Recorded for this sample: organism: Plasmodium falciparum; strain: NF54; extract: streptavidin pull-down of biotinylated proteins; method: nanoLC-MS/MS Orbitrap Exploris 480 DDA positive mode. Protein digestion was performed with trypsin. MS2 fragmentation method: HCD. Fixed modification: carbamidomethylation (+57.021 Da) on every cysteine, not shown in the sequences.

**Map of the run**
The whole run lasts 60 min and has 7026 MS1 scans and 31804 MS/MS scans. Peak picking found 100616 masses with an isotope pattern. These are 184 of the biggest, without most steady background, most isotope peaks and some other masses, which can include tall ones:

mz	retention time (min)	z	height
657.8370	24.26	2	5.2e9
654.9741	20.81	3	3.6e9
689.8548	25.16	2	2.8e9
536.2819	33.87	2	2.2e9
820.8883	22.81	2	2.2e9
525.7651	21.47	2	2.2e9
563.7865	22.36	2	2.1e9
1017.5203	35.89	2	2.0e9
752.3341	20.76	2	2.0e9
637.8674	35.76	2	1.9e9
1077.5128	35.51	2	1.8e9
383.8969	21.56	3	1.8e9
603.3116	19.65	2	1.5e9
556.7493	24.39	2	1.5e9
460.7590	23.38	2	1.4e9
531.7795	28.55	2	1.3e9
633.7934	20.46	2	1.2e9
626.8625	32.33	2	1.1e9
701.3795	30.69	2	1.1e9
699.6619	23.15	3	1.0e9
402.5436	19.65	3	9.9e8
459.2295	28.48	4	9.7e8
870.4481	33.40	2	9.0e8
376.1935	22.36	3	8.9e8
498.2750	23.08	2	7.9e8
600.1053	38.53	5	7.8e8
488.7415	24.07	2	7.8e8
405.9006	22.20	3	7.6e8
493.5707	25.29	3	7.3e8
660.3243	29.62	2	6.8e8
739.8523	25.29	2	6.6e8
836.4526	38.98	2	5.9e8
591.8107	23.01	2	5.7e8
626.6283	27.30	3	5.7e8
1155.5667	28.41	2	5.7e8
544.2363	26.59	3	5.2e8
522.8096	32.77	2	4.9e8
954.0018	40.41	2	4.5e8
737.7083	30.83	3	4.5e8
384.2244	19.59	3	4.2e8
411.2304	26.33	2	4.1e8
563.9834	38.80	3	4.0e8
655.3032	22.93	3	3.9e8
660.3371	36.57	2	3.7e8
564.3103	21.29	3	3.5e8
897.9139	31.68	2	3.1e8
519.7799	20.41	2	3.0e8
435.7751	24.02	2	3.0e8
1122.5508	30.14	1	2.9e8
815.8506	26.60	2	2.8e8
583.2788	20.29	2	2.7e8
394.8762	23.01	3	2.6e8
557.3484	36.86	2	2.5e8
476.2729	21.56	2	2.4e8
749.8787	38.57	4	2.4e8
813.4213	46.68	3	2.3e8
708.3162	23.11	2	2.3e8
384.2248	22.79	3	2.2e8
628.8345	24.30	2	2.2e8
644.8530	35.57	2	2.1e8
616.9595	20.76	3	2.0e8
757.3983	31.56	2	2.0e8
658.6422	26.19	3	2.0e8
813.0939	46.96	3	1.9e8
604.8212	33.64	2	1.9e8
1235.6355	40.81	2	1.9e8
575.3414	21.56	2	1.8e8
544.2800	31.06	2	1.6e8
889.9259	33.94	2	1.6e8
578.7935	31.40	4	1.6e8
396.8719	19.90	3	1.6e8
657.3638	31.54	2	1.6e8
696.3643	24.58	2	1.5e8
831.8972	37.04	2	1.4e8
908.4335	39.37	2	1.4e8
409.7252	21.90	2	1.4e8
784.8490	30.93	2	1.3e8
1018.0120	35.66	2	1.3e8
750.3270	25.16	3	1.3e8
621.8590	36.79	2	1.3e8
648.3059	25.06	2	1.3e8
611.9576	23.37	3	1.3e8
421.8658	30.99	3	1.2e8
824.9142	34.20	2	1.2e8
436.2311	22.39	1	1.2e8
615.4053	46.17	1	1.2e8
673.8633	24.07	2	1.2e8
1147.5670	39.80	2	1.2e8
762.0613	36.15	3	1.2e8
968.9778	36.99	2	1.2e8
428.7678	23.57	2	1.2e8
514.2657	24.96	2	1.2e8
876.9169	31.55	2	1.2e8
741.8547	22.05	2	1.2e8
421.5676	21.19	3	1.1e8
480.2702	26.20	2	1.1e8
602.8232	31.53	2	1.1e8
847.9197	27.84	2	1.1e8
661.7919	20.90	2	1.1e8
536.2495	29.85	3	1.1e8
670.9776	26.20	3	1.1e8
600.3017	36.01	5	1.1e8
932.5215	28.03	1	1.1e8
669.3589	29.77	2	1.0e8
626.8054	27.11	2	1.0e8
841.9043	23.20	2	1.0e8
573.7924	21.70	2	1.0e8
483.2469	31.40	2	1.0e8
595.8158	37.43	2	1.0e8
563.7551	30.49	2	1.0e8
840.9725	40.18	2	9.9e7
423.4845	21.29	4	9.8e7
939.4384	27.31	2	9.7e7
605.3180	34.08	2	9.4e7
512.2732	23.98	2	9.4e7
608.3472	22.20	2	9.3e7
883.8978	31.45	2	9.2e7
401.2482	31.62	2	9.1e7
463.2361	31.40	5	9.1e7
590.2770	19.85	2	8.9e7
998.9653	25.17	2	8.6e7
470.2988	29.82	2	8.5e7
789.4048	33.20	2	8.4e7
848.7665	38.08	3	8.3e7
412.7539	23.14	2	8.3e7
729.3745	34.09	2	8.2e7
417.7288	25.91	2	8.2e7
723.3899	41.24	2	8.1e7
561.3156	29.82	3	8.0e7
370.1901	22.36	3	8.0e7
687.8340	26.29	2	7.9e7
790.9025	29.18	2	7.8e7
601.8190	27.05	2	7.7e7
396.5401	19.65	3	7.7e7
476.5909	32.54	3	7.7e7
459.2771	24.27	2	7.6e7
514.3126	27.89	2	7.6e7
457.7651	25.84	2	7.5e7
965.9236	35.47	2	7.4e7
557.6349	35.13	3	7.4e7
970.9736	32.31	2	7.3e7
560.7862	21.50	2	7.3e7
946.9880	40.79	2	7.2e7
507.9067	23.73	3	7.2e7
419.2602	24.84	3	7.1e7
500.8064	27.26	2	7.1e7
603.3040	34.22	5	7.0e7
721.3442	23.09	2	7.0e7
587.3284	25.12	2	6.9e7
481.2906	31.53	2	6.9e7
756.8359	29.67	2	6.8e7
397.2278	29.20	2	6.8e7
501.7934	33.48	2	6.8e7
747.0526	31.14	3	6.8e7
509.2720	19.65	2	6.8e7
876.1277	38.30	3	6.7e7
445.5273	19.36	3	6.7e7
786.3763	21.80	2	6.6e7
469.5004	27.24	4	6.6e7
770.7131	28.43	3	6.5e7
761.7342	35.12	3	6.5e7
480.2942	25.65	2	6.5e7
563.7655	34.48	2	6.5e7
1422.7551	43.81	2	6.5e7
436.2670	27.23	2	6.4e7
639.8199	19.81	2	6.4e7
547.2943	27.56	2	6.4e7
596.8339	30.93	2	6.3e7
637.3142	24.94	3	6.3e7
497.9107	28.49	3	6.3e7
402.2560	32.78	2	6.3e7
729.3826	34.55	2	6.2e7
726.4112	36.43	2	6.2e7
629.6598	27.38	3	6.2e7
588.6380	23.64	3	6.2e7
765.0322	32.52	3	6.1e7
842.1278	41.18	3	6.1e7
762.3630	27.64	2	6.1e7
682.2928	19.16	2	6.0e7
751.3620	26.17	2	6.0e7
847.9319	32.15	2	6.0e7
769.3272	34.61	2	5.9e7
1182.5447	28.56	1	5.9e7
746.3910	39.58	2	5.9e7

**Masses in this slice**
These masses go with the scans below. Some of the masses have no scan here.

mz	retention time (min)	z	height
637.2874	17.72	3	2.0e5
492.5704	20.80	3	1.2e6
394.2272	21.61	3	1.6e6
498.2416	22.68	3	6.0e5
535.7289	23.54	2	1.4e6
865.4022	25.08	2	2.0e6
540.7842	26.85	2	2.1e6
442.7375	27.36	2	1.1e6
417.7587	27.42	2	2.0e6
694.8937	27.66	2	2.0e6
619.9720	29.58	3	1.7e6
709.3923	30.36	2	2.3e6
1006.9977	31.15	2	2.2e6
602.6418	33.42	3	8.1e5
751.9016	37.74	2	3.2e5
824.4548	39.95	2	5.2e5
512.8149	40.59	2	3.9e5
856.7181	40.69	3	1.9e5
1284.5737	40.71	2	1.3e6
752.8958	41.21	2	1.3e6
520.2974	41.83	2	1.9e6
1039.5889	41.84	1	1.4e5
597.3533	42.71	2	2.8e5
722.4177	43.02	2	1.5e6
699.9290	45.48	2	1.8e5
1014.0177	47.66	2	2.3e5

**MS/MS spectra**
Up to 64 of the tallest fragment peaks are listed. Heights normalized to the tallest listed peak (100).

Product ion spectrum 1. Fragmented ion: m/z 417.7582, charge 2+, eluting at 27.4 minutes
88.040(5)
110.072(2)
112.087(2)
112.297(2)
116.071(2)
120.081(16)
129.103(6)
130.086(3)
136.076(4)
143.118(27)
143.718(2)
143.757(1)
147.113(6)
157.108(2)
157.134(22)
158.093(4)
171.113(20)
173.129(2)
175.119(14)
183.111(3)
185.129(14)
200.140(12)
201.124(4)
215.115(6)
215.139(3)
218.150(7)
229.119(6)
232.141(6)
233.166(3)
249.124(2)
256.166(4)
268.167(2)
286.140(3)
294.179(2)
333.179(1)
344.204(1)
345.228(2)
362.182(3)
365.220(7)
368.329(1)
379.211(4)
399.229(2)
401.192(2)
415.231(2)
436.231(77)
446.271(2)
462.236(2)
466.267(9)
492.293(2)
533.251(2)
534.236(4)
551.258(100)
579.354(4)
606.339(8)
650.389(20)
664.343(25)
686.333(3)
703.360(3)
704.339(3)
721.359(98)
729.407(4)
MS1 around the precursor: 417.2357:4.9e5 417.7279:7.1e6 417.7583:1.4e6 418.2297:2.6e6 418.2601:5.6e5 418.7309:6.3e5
Assignment: IAALTFAK
Estimated probability: 0.99
Annotated peaks: 147.113 (y1); 218.150 (y2); 365.220 (y3); 466.267 (y4); 579.354 (y5); 650.389 (y6); 185.129 (b2); 256.166 (b3); 129.103 (y1-H2O); 130.086 (y1-NH3); 200.140 (y2-H2O); 201.124 (y2-NH3); 157.134 (a2); 120.081 (imm. F)

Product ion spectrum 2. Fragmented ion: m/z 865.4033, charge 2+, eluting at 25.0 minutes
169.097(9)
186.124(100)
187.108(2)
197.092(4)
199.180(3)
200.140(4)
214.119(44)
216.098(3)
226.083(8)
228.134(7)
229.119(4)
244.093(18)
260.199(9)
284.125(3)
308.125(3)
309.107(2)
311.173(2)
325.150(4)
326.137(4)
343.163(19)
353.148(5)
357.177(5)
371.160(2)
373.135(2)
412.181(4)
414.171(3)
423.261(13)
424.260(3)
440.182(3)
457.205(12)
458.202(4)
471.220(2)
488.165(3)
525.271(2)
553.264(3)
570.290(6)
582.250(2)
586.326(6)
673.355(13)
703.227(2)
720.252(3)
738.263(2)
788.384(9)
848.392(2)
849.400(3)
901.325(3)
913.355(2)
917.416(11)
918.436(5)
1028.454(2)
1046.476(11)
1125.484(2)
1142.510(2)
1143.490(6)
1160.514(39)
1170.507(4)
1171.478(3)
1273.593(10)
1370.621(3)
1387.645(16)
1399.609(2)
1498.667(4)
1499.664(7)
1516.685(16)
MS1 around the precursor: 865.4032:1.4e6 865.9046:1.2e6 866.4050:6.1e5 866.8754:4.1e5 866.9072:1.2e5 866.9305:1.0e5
Assignment: NVENINEEDSYYIK
Estimated probability: 0.99
Annotated peaks: 260.199 (y2); 423.261 (y3); 586.326 (y4); 673.355 (y5); 788.384 (y6); 1046.476 (y8); 1160.514 (y9); 1273.593 (y10); 1387.645 (y11); 1516.685 (y12); 214.119 (b2); 343.163 (b3); 457.205 (b4); 570.290 (b5); 1028.454 (y8-H2O); 1142.510 (y9-H2O); 1143.490 (y9-NH3); 1370.621 (y11-NH3); 1498.667 (y12-H2O); 1499.664 (y12-NH3); 197.092 (b2-NH3); 325.150 (b3-H2O); 326.137 (b3-NH3); 440.182 (b4-NH3); 553.264 (b5-NH3); 186.124 (a2); 200.140 (int(NI-CO)); 216.098 (int(EN-CO)); 226.083 (int(EN-H2O)); 228.134 (int(NI)); 229.119 (int(VE)); 244.093 (int(EN)); 357.177 (int(ENI)); 373.135 (int(NEE)); 414.171 (int(SYY)); 471.220 (int(ENIN)); 488.165 (int(NEED))

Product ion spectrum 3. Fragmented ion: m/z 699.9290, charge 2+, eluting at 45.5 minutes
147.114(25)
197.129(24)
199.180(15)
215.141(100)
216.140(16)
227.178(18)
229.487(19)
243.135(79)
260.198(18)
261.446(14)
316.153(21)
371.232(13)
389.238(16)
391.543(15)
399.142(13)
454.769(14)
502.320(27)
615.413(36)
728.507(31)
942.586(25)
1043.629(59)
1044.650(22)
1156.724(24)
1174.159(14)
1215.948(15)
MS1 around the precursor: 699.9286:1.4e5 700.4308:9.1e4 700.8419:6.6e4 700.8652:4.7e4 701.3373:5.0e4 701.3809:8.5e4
Assignment: ELITDVIILELK
Estimated probability: 0.99
Annotated peaks: 147.114 (y1); 260.198 (y2); 389.238 (y3); 502.320 (y4); 615.413 (y5); 942.586 (y8); 1043.629 (y9); 1156.724 (y10); 243.135 (b2); 371.232 (y3-H2O); 215.141 (a2); 199.180 (int(LI-CO)); 227.178 (int(LI)); 316.153 (int(TDV))

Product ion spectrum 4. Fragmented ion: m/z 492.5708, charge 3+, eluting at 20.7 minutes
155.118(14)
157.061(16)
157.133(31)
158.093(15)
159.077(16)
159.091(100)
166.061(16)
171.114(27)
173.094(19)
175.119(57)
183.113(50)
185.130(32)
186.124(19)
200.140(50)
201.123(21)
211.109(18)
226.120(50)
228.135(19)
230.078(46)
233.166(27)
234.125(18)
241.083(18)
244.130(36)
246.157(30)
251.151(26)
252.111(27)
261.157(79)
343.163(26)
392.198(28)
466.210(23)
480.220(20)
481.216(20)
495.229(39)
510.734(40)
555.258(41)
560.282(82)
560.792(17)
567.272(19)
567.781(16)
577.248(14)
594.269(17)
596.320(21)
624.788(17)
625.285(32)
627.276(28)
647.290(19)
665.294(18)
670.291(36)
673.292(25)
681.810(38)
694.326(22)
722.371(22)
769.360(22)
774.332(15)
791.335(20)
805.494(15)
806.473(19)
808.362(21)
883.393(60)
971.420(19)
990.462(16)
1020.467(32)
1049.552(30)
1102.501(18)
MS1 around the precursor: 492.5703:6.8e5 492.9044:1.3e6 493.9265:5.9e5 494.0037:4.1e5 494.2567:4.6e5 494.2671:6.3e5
Assignment: LNDIHNVDYMNK
Estimated probability: 0.99
Annotated peaks: 261.157 (y2); 392.198 (y3); 555.258 (y4); 670.291 (y5); 769.360 (y6); 883.393 (y7); 1020.467 (y8); 510.734 (y8++); 567.272 (y9++); 624.788 (y10++); 681.810 (y11++); 228.135 (b2); 343.163 (b3); 665.294 (b11++); 244.130 (y2-NH3); 673.292 (y11-NH3++); 211.109 (b2-NH3); 200.140 (a2); 480.220 (int(NDIH))

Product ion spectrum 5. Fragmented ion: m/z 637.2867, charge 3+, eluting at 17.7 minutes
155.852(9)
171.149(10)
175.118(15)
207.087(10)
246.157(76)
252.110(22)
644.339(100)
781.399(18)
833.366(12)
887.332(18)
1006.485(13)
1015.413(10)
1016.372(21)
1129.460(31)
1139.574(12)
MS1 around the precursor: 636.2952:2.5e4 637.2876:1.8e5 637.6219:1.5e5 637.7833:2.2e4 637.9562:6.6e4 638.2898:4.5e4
Assignment: HNYENNDELHPSVDAR
Estimated probability: 0.90
Annotated peaks: 175.118 (y1); 246.157 (y2); 644.339 (y6); 781.399 (y7); 252.110 (b2); 887.332 (b7); 1016.372 (b8); 1129.460 (b9)

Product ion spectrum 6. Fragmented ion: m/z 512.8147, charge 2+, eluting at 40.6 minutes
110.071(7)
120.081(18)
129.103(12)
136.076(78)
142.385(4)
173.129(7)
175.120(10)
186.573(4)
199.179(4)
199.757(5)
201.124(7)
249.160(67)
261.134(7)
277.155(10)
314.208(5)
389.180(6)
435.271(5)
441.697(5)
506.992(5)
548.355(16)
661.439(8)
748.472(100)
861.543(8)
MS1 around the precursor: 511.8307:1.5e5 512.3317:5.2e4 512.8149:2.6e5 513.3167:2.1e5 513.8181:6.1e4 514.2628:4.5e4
Assignment: YISILFLR
Estimated probability: 0.99
Annotated peaks: 175.120 (y1); 435.271 (y3); 548.355 (y4); 661.439 (y5); 748.472 (y6); 277.155 (b2); 249.160 (a2); 173.129 (int(IS-CO)); 201.124 (int(IS)); 314.208 (int(ISI)); 120.081 (imm. F); 136.076 (imm. Y)

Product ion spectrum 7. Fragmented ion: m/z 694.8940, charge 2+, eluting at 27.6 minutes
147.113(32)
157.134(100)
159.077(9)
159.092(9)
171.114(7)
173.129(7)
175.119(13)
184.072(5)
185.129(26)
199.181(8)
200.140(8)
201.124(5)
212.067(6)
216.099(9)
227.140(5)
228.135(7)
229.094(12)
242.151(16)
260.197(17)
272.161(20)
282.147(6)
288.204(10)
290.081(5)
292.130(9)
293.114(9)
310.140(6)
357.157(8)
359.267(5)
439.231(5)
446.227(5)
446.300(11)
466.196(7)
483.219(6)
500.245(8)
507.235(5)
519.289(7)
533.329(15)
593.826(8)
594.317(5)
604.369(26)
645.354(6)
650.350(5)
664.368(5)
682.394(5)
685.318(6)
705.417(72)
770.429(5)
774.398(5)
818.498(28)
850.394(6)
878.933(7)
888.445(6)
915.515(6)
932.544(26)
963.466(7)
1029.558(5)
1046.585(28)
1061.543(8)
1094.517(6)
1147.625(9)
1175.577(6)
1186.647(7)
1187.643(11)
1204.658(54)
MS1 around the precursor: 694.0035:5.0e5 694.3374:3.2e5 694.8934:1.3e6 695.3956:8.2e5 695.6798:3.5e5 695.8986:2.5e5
Assignment: AIGTNNLTASSVLK
Estimated probability: 0.99
Annotated peaks: 147.113 (y1); 260.197 (y2); 359.267 (y3); 446.300 (y4); 533.329 (y5); 604.369 (y6); 705.417 (y7); 818.498 (y8); 932.544 (y9); 1046.585 (y10); 1147.625 (y11); 1204.658 (y12); 185.129 (b2); 242.151 (b3); 915.515 (y9-NH3); 1029.558 (y10-NH3); 1186.647 (y12-H2O); 593.826 (y12-H2O++); 594.317 (y12-NH3++); 439.231 (b5-H2O); 157.134 (a2); 159.077 (int(GT)); 171.114 (int(IG)); 200.140 (int(NL-CO)); 216.099 (int(TN)); 228.135 (int(NL)); 229.094 (int(NN)); 272.161 (int(IGT))

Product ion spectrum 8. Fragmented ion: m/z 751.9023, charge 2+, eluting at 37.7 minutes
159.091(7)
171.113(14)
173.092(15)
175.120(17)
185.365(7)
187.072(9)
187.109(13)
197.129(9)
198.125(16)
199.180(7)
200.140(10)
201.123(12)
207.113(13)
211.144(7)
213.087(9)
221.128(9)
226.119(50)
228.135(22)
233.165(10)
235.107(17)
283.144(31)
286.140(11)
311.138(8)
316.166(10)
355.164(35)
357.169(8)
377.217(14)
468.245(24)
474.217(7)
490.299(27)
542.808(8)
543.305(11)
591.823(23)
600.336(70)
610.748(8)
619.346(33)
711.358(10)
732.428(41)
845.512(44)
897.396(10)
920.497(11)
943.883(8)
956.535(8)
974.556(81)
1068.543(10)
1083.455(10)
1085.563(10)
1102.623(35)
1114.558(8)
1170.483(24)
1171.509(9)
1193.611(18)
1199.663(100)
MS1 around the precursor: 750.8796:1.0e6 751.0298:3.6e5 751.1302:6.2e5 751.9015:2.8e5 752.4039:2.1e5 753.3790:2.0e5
Assignment: ATMPQEILELTTR
Estimated probability: 0.99
Annotated peaks: 175.120 (y1); 377.217 (y3); 490.299 (y4); 619.346 (y5); 732.428 (y6); 845.512 (y7); 974.556 (y8); 1102.623 (y9); 1199.663 (y10); 600.336 (y10++); 173.092 (b2); 956.535 (y8-H2O); 542.808 (y9-H2O++); 543.305 (y9-NH3++); 591.823 (y10-NH3++); 198.125 (int(PQ-CO)); 226.119 (int(PQ)); 355.164 (int(PQE)); 468.245 (int(PQEI))

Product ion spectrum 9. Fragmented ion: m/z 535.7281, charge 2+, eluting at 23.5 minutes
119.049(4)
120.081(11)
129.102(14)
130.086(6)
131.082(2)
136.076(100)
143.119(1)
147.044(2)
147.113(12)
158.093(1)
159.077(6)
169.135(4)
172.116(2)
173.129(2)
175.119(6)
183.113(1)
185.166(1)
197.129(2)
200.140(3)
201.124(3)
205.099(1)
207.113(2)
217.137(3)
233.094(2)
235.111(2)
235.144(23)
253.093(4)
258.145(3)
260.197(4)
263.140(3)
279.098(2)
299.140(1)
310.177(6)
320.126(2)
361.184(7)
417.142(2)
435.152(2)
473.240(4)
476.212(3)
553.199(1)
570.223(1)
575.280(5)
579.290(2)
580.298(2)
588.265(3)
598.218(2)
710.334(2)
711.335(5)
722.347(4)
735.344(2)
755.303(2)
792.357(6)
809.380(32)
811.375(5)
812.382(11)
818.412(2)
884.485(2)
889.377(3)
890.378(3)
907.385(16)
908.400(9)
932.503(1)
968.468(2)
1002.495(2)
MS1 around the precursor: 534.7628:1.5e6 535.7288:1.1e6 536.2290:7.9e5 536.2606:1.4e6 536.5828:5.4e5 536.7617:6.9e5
Assignment: YN[Deamidated]GFDYYK
Estimated probability: 0.99
Annotated peaks: 147.113 (y1); 310.177 (y2); 473.240 (y3); 588.265 (y4); 792.357 (y6); 907.385 (y7); 279.098 (b2); 598.218 (b5); 129.102 (y1-H2O); 130.086 (y1-NH3); 889.377 (y7-H2O); 570.223 (a5); 205.099 (int(GF)); 320.126 (int(N[Deamidated]GF)); 435.152 (int(N[Deamidated]GFD)); 120.081 (imm. F); 136.076 (imm. Y); 890.378 (y7-H2O M+1)

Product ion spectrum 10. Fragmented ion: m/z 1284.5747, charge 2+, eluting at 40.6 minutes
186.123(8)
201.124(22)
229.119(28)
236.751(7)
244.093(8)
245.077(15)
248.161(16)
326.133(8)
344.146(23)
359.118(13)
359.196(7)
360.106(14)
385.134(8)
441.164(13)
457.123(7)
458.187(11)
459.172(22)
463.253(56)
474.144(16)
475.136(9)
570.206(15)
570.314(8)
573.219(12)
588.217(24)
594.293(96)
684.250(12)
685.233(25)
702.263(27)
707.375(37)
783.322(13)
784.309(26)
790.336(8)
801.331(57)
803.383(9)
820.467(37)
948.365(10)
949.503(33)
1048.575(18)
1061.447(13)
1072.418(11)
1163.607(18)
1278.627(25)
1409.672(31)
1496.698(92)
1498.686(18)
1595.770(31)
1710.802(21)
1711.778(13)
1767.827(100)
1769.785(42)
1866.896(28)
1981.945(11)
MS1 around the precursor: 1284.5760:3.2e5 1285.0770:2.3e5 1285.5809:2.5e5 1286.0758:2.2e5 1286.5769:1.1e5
Assignment: DLDDENVGDVSMDDVELIMSQTK
Estimated probability: 0.99
Annotated peaks: 248.161 (y2); 463.253 (y4); 594.293 (y5); 707.375 (y6); 820.467 (y7); 949.503 (y8); 1048.575 (y9); 1163.607 (y10); 1278.627 (y11); 1409.672 (y12); 1496.698 (y13); 1595.770 (y14); 1710.802 (y15); 1767.827 (y16); 1866.896 (y17); 229.119 (b2); 344.146 (b3); 459.172 (b4); 588.217 (b5); 702.263 (b6); 801.331 (b7); 359.196 (y3-NH3); 326.133 (b3-H2O); 441.164 (b4-H2O); 570.206 (b5-H2O); 684.250 (b6-H2O); 685.233 (b6-NH3); 783.322 (b7-H2O); 784.309 (b7-NH3); 201.124 (a2); 244.093 (int(EN)); 245.077 (int(DE)); 359.118 (int(DEN)); 360.106 (int(DDE)); 458.187 (int(DENV))

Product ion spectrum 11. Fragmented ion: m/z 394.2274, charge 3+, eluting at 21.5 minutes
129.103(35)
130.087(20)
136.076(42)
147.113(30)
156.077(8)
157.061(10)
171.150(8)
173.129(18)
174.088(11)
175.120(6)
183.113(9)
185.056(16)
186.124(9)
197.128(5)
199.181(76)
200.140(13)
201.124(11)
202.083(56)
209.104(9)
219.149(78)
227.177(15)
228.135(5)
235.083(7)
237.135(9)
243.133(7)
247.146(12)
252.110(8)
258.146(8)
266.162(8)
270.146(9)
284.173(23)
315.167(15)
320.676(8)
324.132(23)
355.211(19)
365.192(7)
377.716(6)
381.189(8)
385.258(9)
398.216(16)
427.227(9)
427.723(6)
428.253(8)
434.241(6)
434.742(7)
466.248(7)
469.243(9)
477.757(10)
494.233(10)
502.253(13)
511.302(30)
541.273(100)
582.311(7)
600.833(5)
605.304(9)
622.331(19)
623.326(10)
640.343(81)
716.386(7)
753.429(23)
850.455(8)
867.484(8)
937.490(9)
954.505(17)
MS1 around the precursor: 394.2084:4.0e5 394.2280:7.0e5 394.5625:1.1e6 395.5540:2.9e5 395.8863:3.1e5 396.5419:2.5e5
Assignment: IISNIELNHK
Estimated probability: 0.99
Annotated peaks: 147.113 (y1); 284.173 (y2); 398.216 (y3); 511.302 (y4); 640.343 (y5); 320.676 (y5++); 753.429 (y6); 434.241 (y7++); 954.505 (y8); 477.757 (y8++); 227.177 (b2); 428.253 (b4); 129.103 (y1-H2O); 130.087 (y1-NH3); 266.162 (y2-H2O); 381.189 (y3-NH3); 622.331 (y5-H2O); 850.455 (y7-NH3); 469.243 (y8-NH3++); 199.181 (a2); 315.167 (int(ISN))

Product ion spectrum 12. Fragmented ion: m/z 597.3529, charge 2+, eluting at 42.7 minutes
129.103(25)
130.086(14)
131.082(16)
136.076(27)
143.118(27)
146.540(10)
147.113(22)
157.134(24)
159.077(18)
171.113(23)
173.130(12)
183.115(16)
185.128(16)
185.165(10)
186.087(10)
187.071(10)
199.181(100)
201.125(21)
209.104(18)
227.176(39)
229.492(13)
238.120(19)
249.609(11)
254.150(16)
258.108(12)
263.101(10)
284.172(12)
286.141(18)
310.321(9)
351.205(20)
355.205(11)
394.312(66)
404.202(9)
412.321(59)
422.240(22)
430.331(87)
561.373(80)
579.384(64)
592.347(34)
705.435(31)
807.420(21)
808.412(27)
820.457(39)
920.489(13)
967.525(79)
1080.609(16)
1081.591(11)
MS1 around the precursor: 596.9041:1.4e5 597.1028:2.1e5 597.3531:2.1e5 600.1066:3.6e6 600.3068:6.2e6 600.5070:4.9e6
Assignment: ILFDIGLGFAK
Estimated probability: 0.99
Annotated peaks: 147.113 (y1); 422.240 (y4); 592.347 (y6); 705.435 (y7); 820.457 (y8); 967.525 (y9); 1080.609 (y10); 227.176 (b2); 129.103 (y1-H2O); 130.086 (y1-NH3); 201.125 (y2-NH3); 199.181 (a2); 286.141 (int(DIG))

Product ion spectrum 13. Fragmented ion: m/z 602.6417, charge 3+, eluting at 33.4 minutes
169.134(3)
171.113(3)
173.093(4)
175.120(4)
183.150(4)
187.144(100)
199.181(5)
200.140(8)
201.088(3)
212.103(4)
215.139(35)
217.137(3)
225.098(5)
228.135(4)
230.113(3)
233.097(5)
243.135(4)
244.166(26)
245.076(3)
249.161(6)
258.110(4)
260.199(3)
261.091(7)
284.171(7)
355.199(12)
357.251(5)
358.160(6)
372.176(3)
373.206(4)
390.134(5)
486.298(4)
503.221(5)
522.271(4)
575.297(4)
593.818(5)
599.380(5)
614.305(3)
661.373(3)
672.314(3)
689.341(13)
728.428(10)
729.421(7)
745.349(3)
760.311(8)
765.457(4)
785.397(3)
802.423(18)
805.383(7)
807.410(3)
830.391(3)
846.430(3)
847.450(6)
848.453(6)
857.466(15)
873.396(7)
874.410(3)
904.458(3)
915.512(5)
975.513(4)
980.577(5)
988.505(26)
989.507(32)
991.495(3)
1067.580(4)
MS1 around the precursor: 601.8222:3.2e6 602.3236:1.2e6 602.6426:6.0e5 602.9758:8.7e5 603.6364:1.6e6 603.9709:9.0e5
Assignment: QEYIEDLIINYQHK
Estimated probability: 0.99
Annotated peaks: 284.171 (y2); 575.297 (y4); 689.341 (y5); 802.423 (y6); 915.512 (y7); 258.110 (b2); 672.314 (y5-NH3); 785.397 (y6-NH3); 760.311 (b6-H2O); 873.396 (b7-H2O); 230.113 (a2)

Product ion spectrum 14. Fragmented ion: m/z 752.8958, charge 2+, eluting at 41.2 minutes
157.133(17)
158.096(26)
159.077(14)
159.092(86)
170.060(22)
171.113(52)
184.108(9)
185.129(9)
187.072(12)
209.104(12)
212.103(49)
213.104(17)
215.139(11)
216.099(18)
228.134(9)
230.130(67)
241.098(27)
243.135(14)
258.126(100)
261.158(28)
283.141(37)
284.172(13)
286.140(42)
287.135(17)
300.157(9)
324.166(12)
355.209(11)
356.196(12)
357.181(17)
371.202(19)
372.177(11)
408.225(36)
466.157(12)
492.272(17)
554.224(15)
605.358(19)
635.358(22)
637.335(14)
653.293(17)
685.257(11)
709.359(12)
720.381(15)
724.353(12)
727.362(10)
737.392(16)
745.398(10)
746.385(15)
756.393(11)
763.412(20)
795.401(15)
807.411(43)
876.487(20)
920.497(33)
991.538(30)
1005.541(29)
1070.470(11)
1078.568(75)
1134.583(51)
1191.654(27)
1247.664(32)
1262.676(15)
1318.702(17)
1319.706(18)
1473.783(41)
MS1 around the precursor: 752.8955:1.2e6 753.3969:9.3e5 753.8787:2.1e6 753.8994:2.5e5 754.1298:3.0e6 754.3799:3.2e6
Assignment: WAIEELQNIFNK
Estimated probability: 0.99
Annotated peaks: 261.158 (y2); 408.225 (y3); 635.358 (y5); 763.412 (y6); 876.487 (y7); 1005.541 (y8); 1134.583 (y9); 1247.664 (y10); 1318.702 (y11); 258.126 (b2); 746.385 (y6-NH3); 230.130 (a2); 356.196 (int(LQN)); 372.177 (int(IEE)); 159.092 (imm. W); 1319.706 (y11 M+1)
Likely co-fragmented peptide: VADALTNAVAHVDDM[Oxidation]PNALSALSDLHAHK (4+), giving 171.113 (b2); 284.172 (y2); 286.140 (b3); 355.209 (y3); 357.181 (b4); 492.272 (y4); 605.358 (y5); 720.381 (y6); 756.393 (b8); 807.411 (y7); 920.497 (y8); 991.538 (y9); 1078.568 (y10); 1191.654 (y11); 1473.783 (y14)

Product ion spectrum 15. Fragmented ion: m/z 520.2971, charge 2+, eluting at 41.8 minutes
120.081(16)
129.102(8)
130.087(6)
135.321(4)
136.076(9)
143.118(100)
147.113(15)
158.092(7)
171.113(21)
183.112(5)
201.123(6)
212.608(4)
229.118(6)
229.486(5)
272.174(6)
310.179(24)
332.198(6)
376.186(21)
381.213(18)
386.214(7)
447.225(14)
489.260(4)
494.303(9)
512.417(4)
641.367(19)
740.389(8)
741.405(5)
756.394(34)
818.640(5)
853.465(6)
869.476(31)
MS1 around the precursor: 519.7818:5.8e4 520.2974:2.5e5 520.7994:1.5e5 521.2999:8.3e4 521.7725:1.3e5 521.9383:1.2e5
Assignment: GLLDFLAYK
Estimated probability: 0.99
Annotated peaks: 147.113 (y1); 310.179 (y2); 381.213 (y3); 494.303 (y4); 641.367 (y5); 756.394 (y6); 869.476 (y7); 171.113 (b2); 129.102 (y1-H2O); 130.087 (y1-NH3); 143.118 (a2); 201.123 (int(LD-CO)); 229.118 (int(LD)); 332.198 (int(FLA)); 376.186 (int(LDF)); 447.225 (int(DFLA)); 120.081 (imm. F); 136.076 (imm. Y)

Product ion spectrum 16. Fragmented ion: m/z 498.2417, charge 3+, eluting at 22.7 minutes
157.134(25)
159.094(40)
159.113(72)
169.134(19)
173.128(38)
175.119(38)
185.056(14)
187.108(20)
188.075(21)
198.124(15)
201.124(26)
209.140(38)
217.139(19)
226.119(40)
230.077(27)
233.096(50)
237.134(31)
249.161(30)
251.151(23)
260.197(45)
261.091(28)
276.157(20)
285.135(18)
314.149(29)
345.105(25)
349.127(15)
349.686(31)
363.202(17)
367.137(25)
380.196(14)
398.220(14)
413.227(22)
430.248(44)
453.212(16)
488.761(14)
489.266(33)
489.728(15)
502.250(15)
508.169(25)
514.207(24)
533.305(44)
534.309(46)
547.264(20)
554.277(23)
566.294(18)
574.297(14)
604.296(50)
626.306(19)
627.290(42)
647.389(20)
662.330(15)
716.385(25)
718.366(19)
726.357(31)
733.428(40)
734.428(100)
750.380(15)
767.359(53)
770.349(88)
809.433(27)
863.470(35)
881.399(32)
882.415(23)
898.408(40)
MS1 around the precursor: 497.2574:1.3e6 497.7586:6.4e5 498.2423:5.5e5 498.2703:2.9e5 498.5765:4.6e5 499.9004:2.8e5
Assignment: LFHNDVYDNDIK
Estimated probability: 0.99
Annotated peaks: 260.197 (y2); 489.266 (y4); 604.296 (y5); 767.359 (y6); 398.220 (b3); 627.290 (b5); 314.149 (b5++); 726.357 (b6)

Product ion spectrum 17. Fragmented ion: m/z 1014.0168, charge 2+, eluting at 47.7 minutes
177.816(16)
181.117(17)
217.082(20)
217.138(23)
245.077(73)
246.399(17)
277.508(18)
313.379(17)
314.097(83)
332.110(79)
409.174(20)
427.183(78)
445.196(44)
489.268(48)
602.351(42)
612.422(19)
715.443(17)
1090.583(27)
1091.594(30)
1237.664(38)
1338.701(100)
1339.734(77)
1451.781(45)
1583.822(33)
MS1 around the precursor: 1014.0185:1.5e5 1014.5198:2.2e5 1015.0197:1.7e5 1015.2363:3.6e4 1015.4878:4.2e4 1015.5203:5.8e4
Assignment: DESLMITFNNFLLNEVK
Estimated probability: 0.99
Annotated peaks: 489.268 (y4); 602.351 (y5); 715.443 (y6); 1090.583 (y9); 1237.664 (y10); 1338.701 (y11); 1451.781 (y12); 245.077 (b2); 332.110 (b3); 445.196 (b4); 314.097 (b3-H2O); 427.183 (b4-H2O); 217.082 (a2); 1091.594 (y9 M+1)

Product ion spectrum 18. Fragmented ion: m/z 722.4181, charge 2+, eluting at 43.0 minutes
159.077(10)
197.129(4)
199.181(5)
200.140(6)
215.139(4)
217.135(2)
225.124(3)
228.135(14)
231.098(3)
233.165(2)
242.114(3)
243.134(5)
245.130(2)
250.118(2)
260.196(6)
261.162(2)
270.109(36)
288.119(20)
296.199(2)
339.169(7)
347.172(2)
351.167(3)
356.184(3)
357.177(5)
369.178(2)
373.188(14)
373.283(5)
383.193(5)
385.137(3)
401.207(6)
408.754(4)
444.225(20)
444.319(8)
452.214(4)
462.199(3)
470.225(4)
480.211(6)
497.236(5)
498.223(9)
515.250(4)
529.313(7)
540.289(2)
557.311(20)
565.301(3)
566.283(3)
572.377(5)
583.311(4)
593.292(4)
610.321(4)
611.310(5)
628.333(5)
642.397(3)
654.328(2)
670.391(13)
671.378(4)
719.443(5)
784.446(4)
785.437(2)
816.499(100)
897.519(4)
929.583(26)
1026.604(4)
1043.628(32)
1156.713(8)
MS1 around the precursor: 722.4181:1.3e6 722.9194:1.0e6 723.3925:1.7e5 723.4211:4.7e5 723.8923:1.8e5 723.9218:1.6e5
Assignment: GTELNLPFQALLK
Estimated probability: 0.99
Annotated peaks: 260.196 (y2); 373.283 (y3); 444.319 (y4); 572.377 (y5); 719.443 (y6); 816.499 (y7); 408.754 (y7++); 929.583 (y8); 1043.628 (y9); 1156.713 (y10); 159.077 (b2); 288.119 (b3); 401.207 (b4); 515.250 (b5); 628.333 (b6); 1026.604 (y9-NH3); 270.109 (b3-H2O); 383.193 (b4-H2O); 497.236 (b5-H2O); 498.223 (b5-NH3); 610.321 (b6-H2O); 611.310 (b6-NH3); 200.140 (int(LN-CO)); 215.139 (int(EL-CO)); 217.135 (int(PF-CO)); 225.124 (int(EL-H2O)); 228.135 (int(LN)); 231.098 (int(TE)); 243.134 (int(EL)); 245.130 (int(PF)); 339.169 (int(ELN-H2O)); 347.172 (int(FQA)); 357.177 (int(ELN)); 373.188 (int(PFQ)); 444.225 (int(PFQA)); 557.311 (int(PFQAL)); 670.391 (int(PFQALL))

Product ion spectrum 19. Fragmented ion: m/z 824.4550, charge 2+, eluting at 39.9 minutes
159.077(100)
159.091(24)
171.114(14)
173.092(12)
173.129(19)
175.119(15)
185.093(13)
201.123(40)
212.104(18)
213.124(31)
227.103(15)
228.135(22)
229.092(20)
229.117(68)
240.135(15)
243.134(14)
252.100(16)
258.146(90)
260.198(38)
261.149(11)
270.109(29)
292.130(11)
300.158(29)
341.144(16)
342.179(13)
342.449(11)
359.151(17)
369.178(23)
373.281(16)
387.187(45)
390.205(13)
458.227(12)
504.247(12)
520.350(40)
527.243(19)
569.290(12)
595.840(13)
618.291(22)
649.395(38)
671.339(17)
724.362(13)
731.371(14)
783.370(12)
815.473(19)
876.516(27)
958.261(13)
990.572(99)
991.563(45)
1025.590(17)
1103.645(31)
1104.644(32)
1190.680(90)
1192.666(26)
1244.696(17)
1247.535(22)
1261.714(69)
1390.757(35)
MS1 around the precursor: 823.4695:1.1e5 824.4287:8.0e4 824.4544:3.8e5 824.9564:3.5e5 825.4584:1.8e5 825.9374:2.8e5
Assignment: SAVEASINNIEFILK
Estimated probability: 0.99
Annotated peaks: 260.198 (y2); 373.281 (y3); 520.350 (y4); 649.395 (y5); 876.516 (y7); 990.572 (y8); 1103.645 (y9); 1190.680 (y10); 595.840 (y10++); 1261.714 (y11); 1390.757 (y12); 159.077 (b2); 258.146 (b3); 387.187 (b4); 458.227 (b5); 1244.696 (y11-NH3); 240.135 (b3-H2O); 369.178 (b4-H2O); 527.243 (b6-H2O); 171.114 (int(AV)); 173.129 (int(SI-CO)); 201.123 (int(SI)); 228.135 (int(IN)); 229.092 (int(NN)); 229.117 (int(VE)); 243.134 (int(IE)); 300.158 (int(AVE)); 342.179 (int(INN)); 390.205 (int(IEF)); 504.247 (int(NIEF)); 1104.644 (y9 M+1)

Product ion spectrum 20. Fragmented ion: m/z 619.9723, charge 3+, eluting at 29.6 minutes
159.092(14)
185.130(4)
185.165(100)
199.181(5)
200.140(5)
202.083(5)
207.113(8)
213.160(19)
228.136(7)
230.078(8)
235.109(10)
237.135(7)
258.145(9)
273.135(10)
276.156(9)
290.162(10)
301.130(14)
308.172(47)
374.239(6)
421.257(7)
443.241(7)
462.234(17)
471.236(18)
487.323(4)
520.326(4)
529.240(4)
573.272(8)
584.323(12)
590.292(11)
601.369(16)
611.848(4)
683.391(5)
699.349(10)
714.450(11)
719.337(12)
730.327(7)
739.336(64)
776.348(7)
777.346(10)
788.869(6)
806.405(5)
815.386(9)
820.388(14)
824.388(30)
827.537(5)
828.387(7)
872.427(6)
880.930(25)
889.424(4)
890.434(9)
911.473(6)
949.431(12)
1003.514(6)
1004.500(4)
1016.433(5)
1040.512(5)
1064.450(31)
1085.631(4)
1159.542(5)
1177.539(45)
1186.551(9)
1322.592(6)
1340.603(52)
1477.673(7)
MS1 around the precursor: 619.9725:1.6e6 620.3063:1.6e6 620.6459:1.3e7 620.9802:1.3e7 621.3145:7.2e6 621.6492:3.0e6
Assignment: NDEYNHEEIINLNLK
Estimated probability: 0.90
Annotated peaks: 374.239 (y3); 487.323 (y4); 601.369 (y5); 714.450 (y6); 827.537 (y7); 1085.631 (y9); 611.848 (y10++); 872.427 (y14++); 230.078 (b2); 806.405 (y13-NH3++); 202.083 (a2)

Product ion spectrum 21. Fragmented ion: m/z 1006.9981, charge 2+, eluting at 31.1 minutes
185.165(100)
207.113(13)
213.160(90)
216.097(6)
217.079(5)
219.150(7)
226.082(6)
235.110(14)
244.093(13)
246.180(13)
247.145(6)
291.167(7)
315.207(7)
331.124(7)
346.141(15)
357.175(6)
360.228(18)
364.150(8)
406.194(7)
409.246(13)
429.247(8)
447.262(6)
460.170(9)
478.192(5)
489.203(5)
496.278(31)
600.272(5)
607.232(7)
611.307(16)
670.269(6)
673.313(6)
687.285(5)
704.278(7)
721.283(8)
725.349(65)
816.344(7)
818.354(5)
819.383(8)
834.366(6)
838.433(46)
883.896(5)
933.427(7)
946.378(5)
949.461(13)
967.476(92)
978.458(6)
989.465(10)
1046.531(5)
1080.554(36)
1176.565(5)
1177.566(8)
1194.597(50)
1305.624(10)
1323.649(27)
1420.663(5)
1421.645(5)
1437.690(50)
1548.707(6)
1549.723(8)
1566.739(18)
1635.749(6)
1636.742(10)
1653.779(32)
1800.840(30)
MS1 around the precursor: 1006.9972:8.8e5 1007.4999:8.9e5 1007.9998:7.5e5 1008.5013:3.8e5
Assignment: IVFSENENIEINDSYVK
Estimated probability: 0.99
Annotated peaks: 246.180 (y2); 409.246 (y3); 496.278 (y4); 611.307 (y5); 725.349 (y6); 838.433 (y7); 967.476 (y8); 1080.554 (y9); 1194.597 (y10); 1323.649 (y11); 1437.690 (y12); 1566.739 (y13); 1653.779 (y14); 1800.840 (y15); 213.160 (b2); 360.228 (b3); 447.262 (b4); 819.383 (b7); 933.427 (b8); 1046.531 (b9); 949.461 (y8-H2O); 1177.566 (y10-NH3); 1305.624 (y11-H2O); 1420.663 (y12-NH3); 1548.707 (y13-H2O); 1549.723 (y13-NH3); 1635.749 (y14-H2O); 1636.742 (y14-NH3); 429.247 (b4-H2O); 673.313 (b6-NH3); 185.165 (a2); 207.113 (int(FS-CO)); 216.097 (int(EN-CO)); 219.150 (int(VF-CO)); 226.082 (int(EN-H2O)); 235.110 (int(FS)); 244.093 (int(EN)); 247.145 (int(VF)); 331.124 (int(SEN)); 346.141 (int(FSE-H2O)); 364.150 (int(FSE)); 460.170 (int(SENE)); 478.192 (int(FSEN))

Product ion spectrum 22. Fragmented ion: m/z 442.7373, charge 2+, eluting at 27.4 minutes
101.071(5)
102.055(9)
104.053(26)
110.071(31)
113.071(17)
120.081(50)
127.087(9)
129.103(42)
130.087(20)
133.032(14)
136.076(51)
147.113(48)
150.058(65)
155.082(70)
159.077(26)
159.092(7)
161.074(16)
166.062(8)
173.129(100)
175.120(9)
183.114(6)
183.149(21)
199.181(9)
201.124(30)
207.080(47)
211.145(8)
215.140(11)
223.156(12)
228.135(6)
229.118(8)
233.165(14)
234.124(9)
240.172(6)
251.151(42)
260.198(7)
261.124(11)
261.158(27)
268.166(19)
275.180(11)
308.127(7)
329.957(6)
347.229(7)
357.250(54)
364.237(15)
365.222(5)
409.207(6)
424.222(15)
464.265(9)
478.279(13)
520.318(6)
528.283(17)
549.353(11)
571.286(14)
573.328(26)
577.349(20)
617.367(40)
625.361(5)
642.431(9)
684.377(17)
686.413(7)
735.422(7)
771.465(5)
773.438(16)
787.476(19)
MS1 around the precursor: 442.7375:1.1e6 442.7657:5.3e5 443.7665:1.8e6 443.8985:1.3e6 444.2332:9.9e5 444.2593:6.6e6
Assignment: LHIGGVTGM
Estimated probability: 0.99
Annotated peaks: 150.058 (y1); 207.080 (y2); 308.127 (y3); 251.151 (b2); 364.237 (b3); 478.279 (b5); 577.349 (b6); 735.422 (b8); 223.156 (a2); 549.353 (a6); 228.135 (int(IGG)); 104.053 (imm. M); 110.071 (imm. H)

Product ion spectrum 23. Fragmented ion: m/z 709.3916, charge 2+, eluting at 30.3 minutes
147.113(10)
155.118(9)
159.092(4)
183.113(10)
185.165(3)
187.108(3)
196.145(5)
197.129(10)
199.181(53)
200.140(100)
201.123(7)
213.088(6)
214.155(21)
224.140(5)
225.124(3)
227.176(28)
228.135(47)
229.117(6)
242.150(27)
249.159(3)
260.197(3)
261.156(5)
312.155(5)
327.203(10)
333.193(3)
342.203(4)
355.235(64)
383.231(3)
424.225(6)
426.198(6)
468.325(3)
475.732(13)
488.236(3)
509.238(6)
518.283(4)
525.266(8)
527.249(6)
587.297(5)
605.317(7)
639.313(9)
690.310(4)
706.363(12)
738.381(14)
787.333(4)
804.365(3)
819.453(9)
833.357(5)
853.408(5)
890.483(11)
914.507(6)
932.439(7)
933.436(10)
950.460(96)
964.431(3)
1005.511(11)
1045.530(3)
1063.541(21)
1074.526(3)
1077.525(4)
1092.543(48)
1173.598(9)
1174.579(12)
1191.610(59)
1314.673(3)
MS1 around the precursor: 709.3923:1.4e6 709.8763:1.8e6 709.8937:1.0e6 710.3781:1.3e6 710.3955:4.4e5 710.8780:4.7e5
Assignment: IIQLPDVNTYNK
Estimated probability: 0.99
Annotated peaks: 147.113 (y1); 261.156 (y2); 424.225 (y3); 525.266 (y4); 639.313 (y5); 738.381 (y6); 853.408 (y7); 950.460 (y8); 475.732 (y8++); 1063.541 (y9); 1191.610 (y10); 227.176 (b2); 355.235 (b3); 468.325 (b4); 933.436 (y8-NH3); 1045.530 (y9-H2O); 1173.598 (y10-H2O); 1174.579 (y10-NH3); 587.297 (y10-H2O++); 199.181 (a2); 213.088 (int(PD)); 214.155 (int(IQ-CO)); 242.150 (int(IQ)); 312.155 (int(PDV)); 426.198 (int(PDVN)); 527.249 (int(PDVNT)); 690.310 (int(PDVNTY))
Likely co-fragmented peptide: NIVSDALTSEEIK (2+), giving 228.135 (b2); 260.197 (y2); 327.203 (b3); 518.283 (y4); 605.317 (y5); 706.363 (y6); 819.453 (y7); 890.483 (y8); 1005.511 (y9); 1092.543 (y10)

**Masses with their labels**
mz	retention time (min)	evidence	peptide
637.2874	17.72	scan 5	HNYENNDELHPSVDAR
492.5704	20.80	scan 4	LNDIHNVDYMNK
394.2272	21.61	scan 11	IISNIELNHK
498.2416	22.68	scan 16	LFHNDVYDNDIK
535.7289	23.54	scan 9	YN[Deamidated]GFDYYK
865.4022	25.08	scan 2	NVENINEEDSYYIK
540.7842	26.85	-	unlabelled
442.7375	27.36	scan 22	LHIGGVTGM
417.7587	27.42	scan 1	IAALTFAK
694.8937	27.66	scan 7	AIGTNNLTASSVLK
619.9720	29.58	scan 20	NDEYNHEEIINLNLK
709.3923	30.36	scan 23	IIQLPDVNTYNK
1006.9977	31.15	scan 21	IVFSENENIEINDSYVK
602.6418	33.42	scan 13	QEYIEDLIINYQHK
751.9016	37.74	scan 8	ATMPQEILELTTR
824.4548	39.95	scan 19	SAVEASINNIEFILK
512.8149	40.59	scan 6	YISILFLR
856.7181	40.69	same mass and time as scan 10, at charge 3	DLDDENVGDVSMDDVELIMSQTK
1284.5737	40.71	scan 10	DLDDENVGDVSMDDVELIMSQTK
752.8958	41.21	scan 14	WAIEELQNIFNK
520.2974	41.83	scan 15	GLLDFLAYK
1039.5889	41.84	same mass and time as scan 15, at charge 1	GLLDFLAYK
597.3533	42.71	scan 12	ILFDIGLGFAK
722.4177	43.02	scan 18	GTELNLPFQALLK
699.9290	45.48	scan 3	ELITDVIILELK
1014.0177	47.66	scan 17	DESLMITFNNFLLNEVK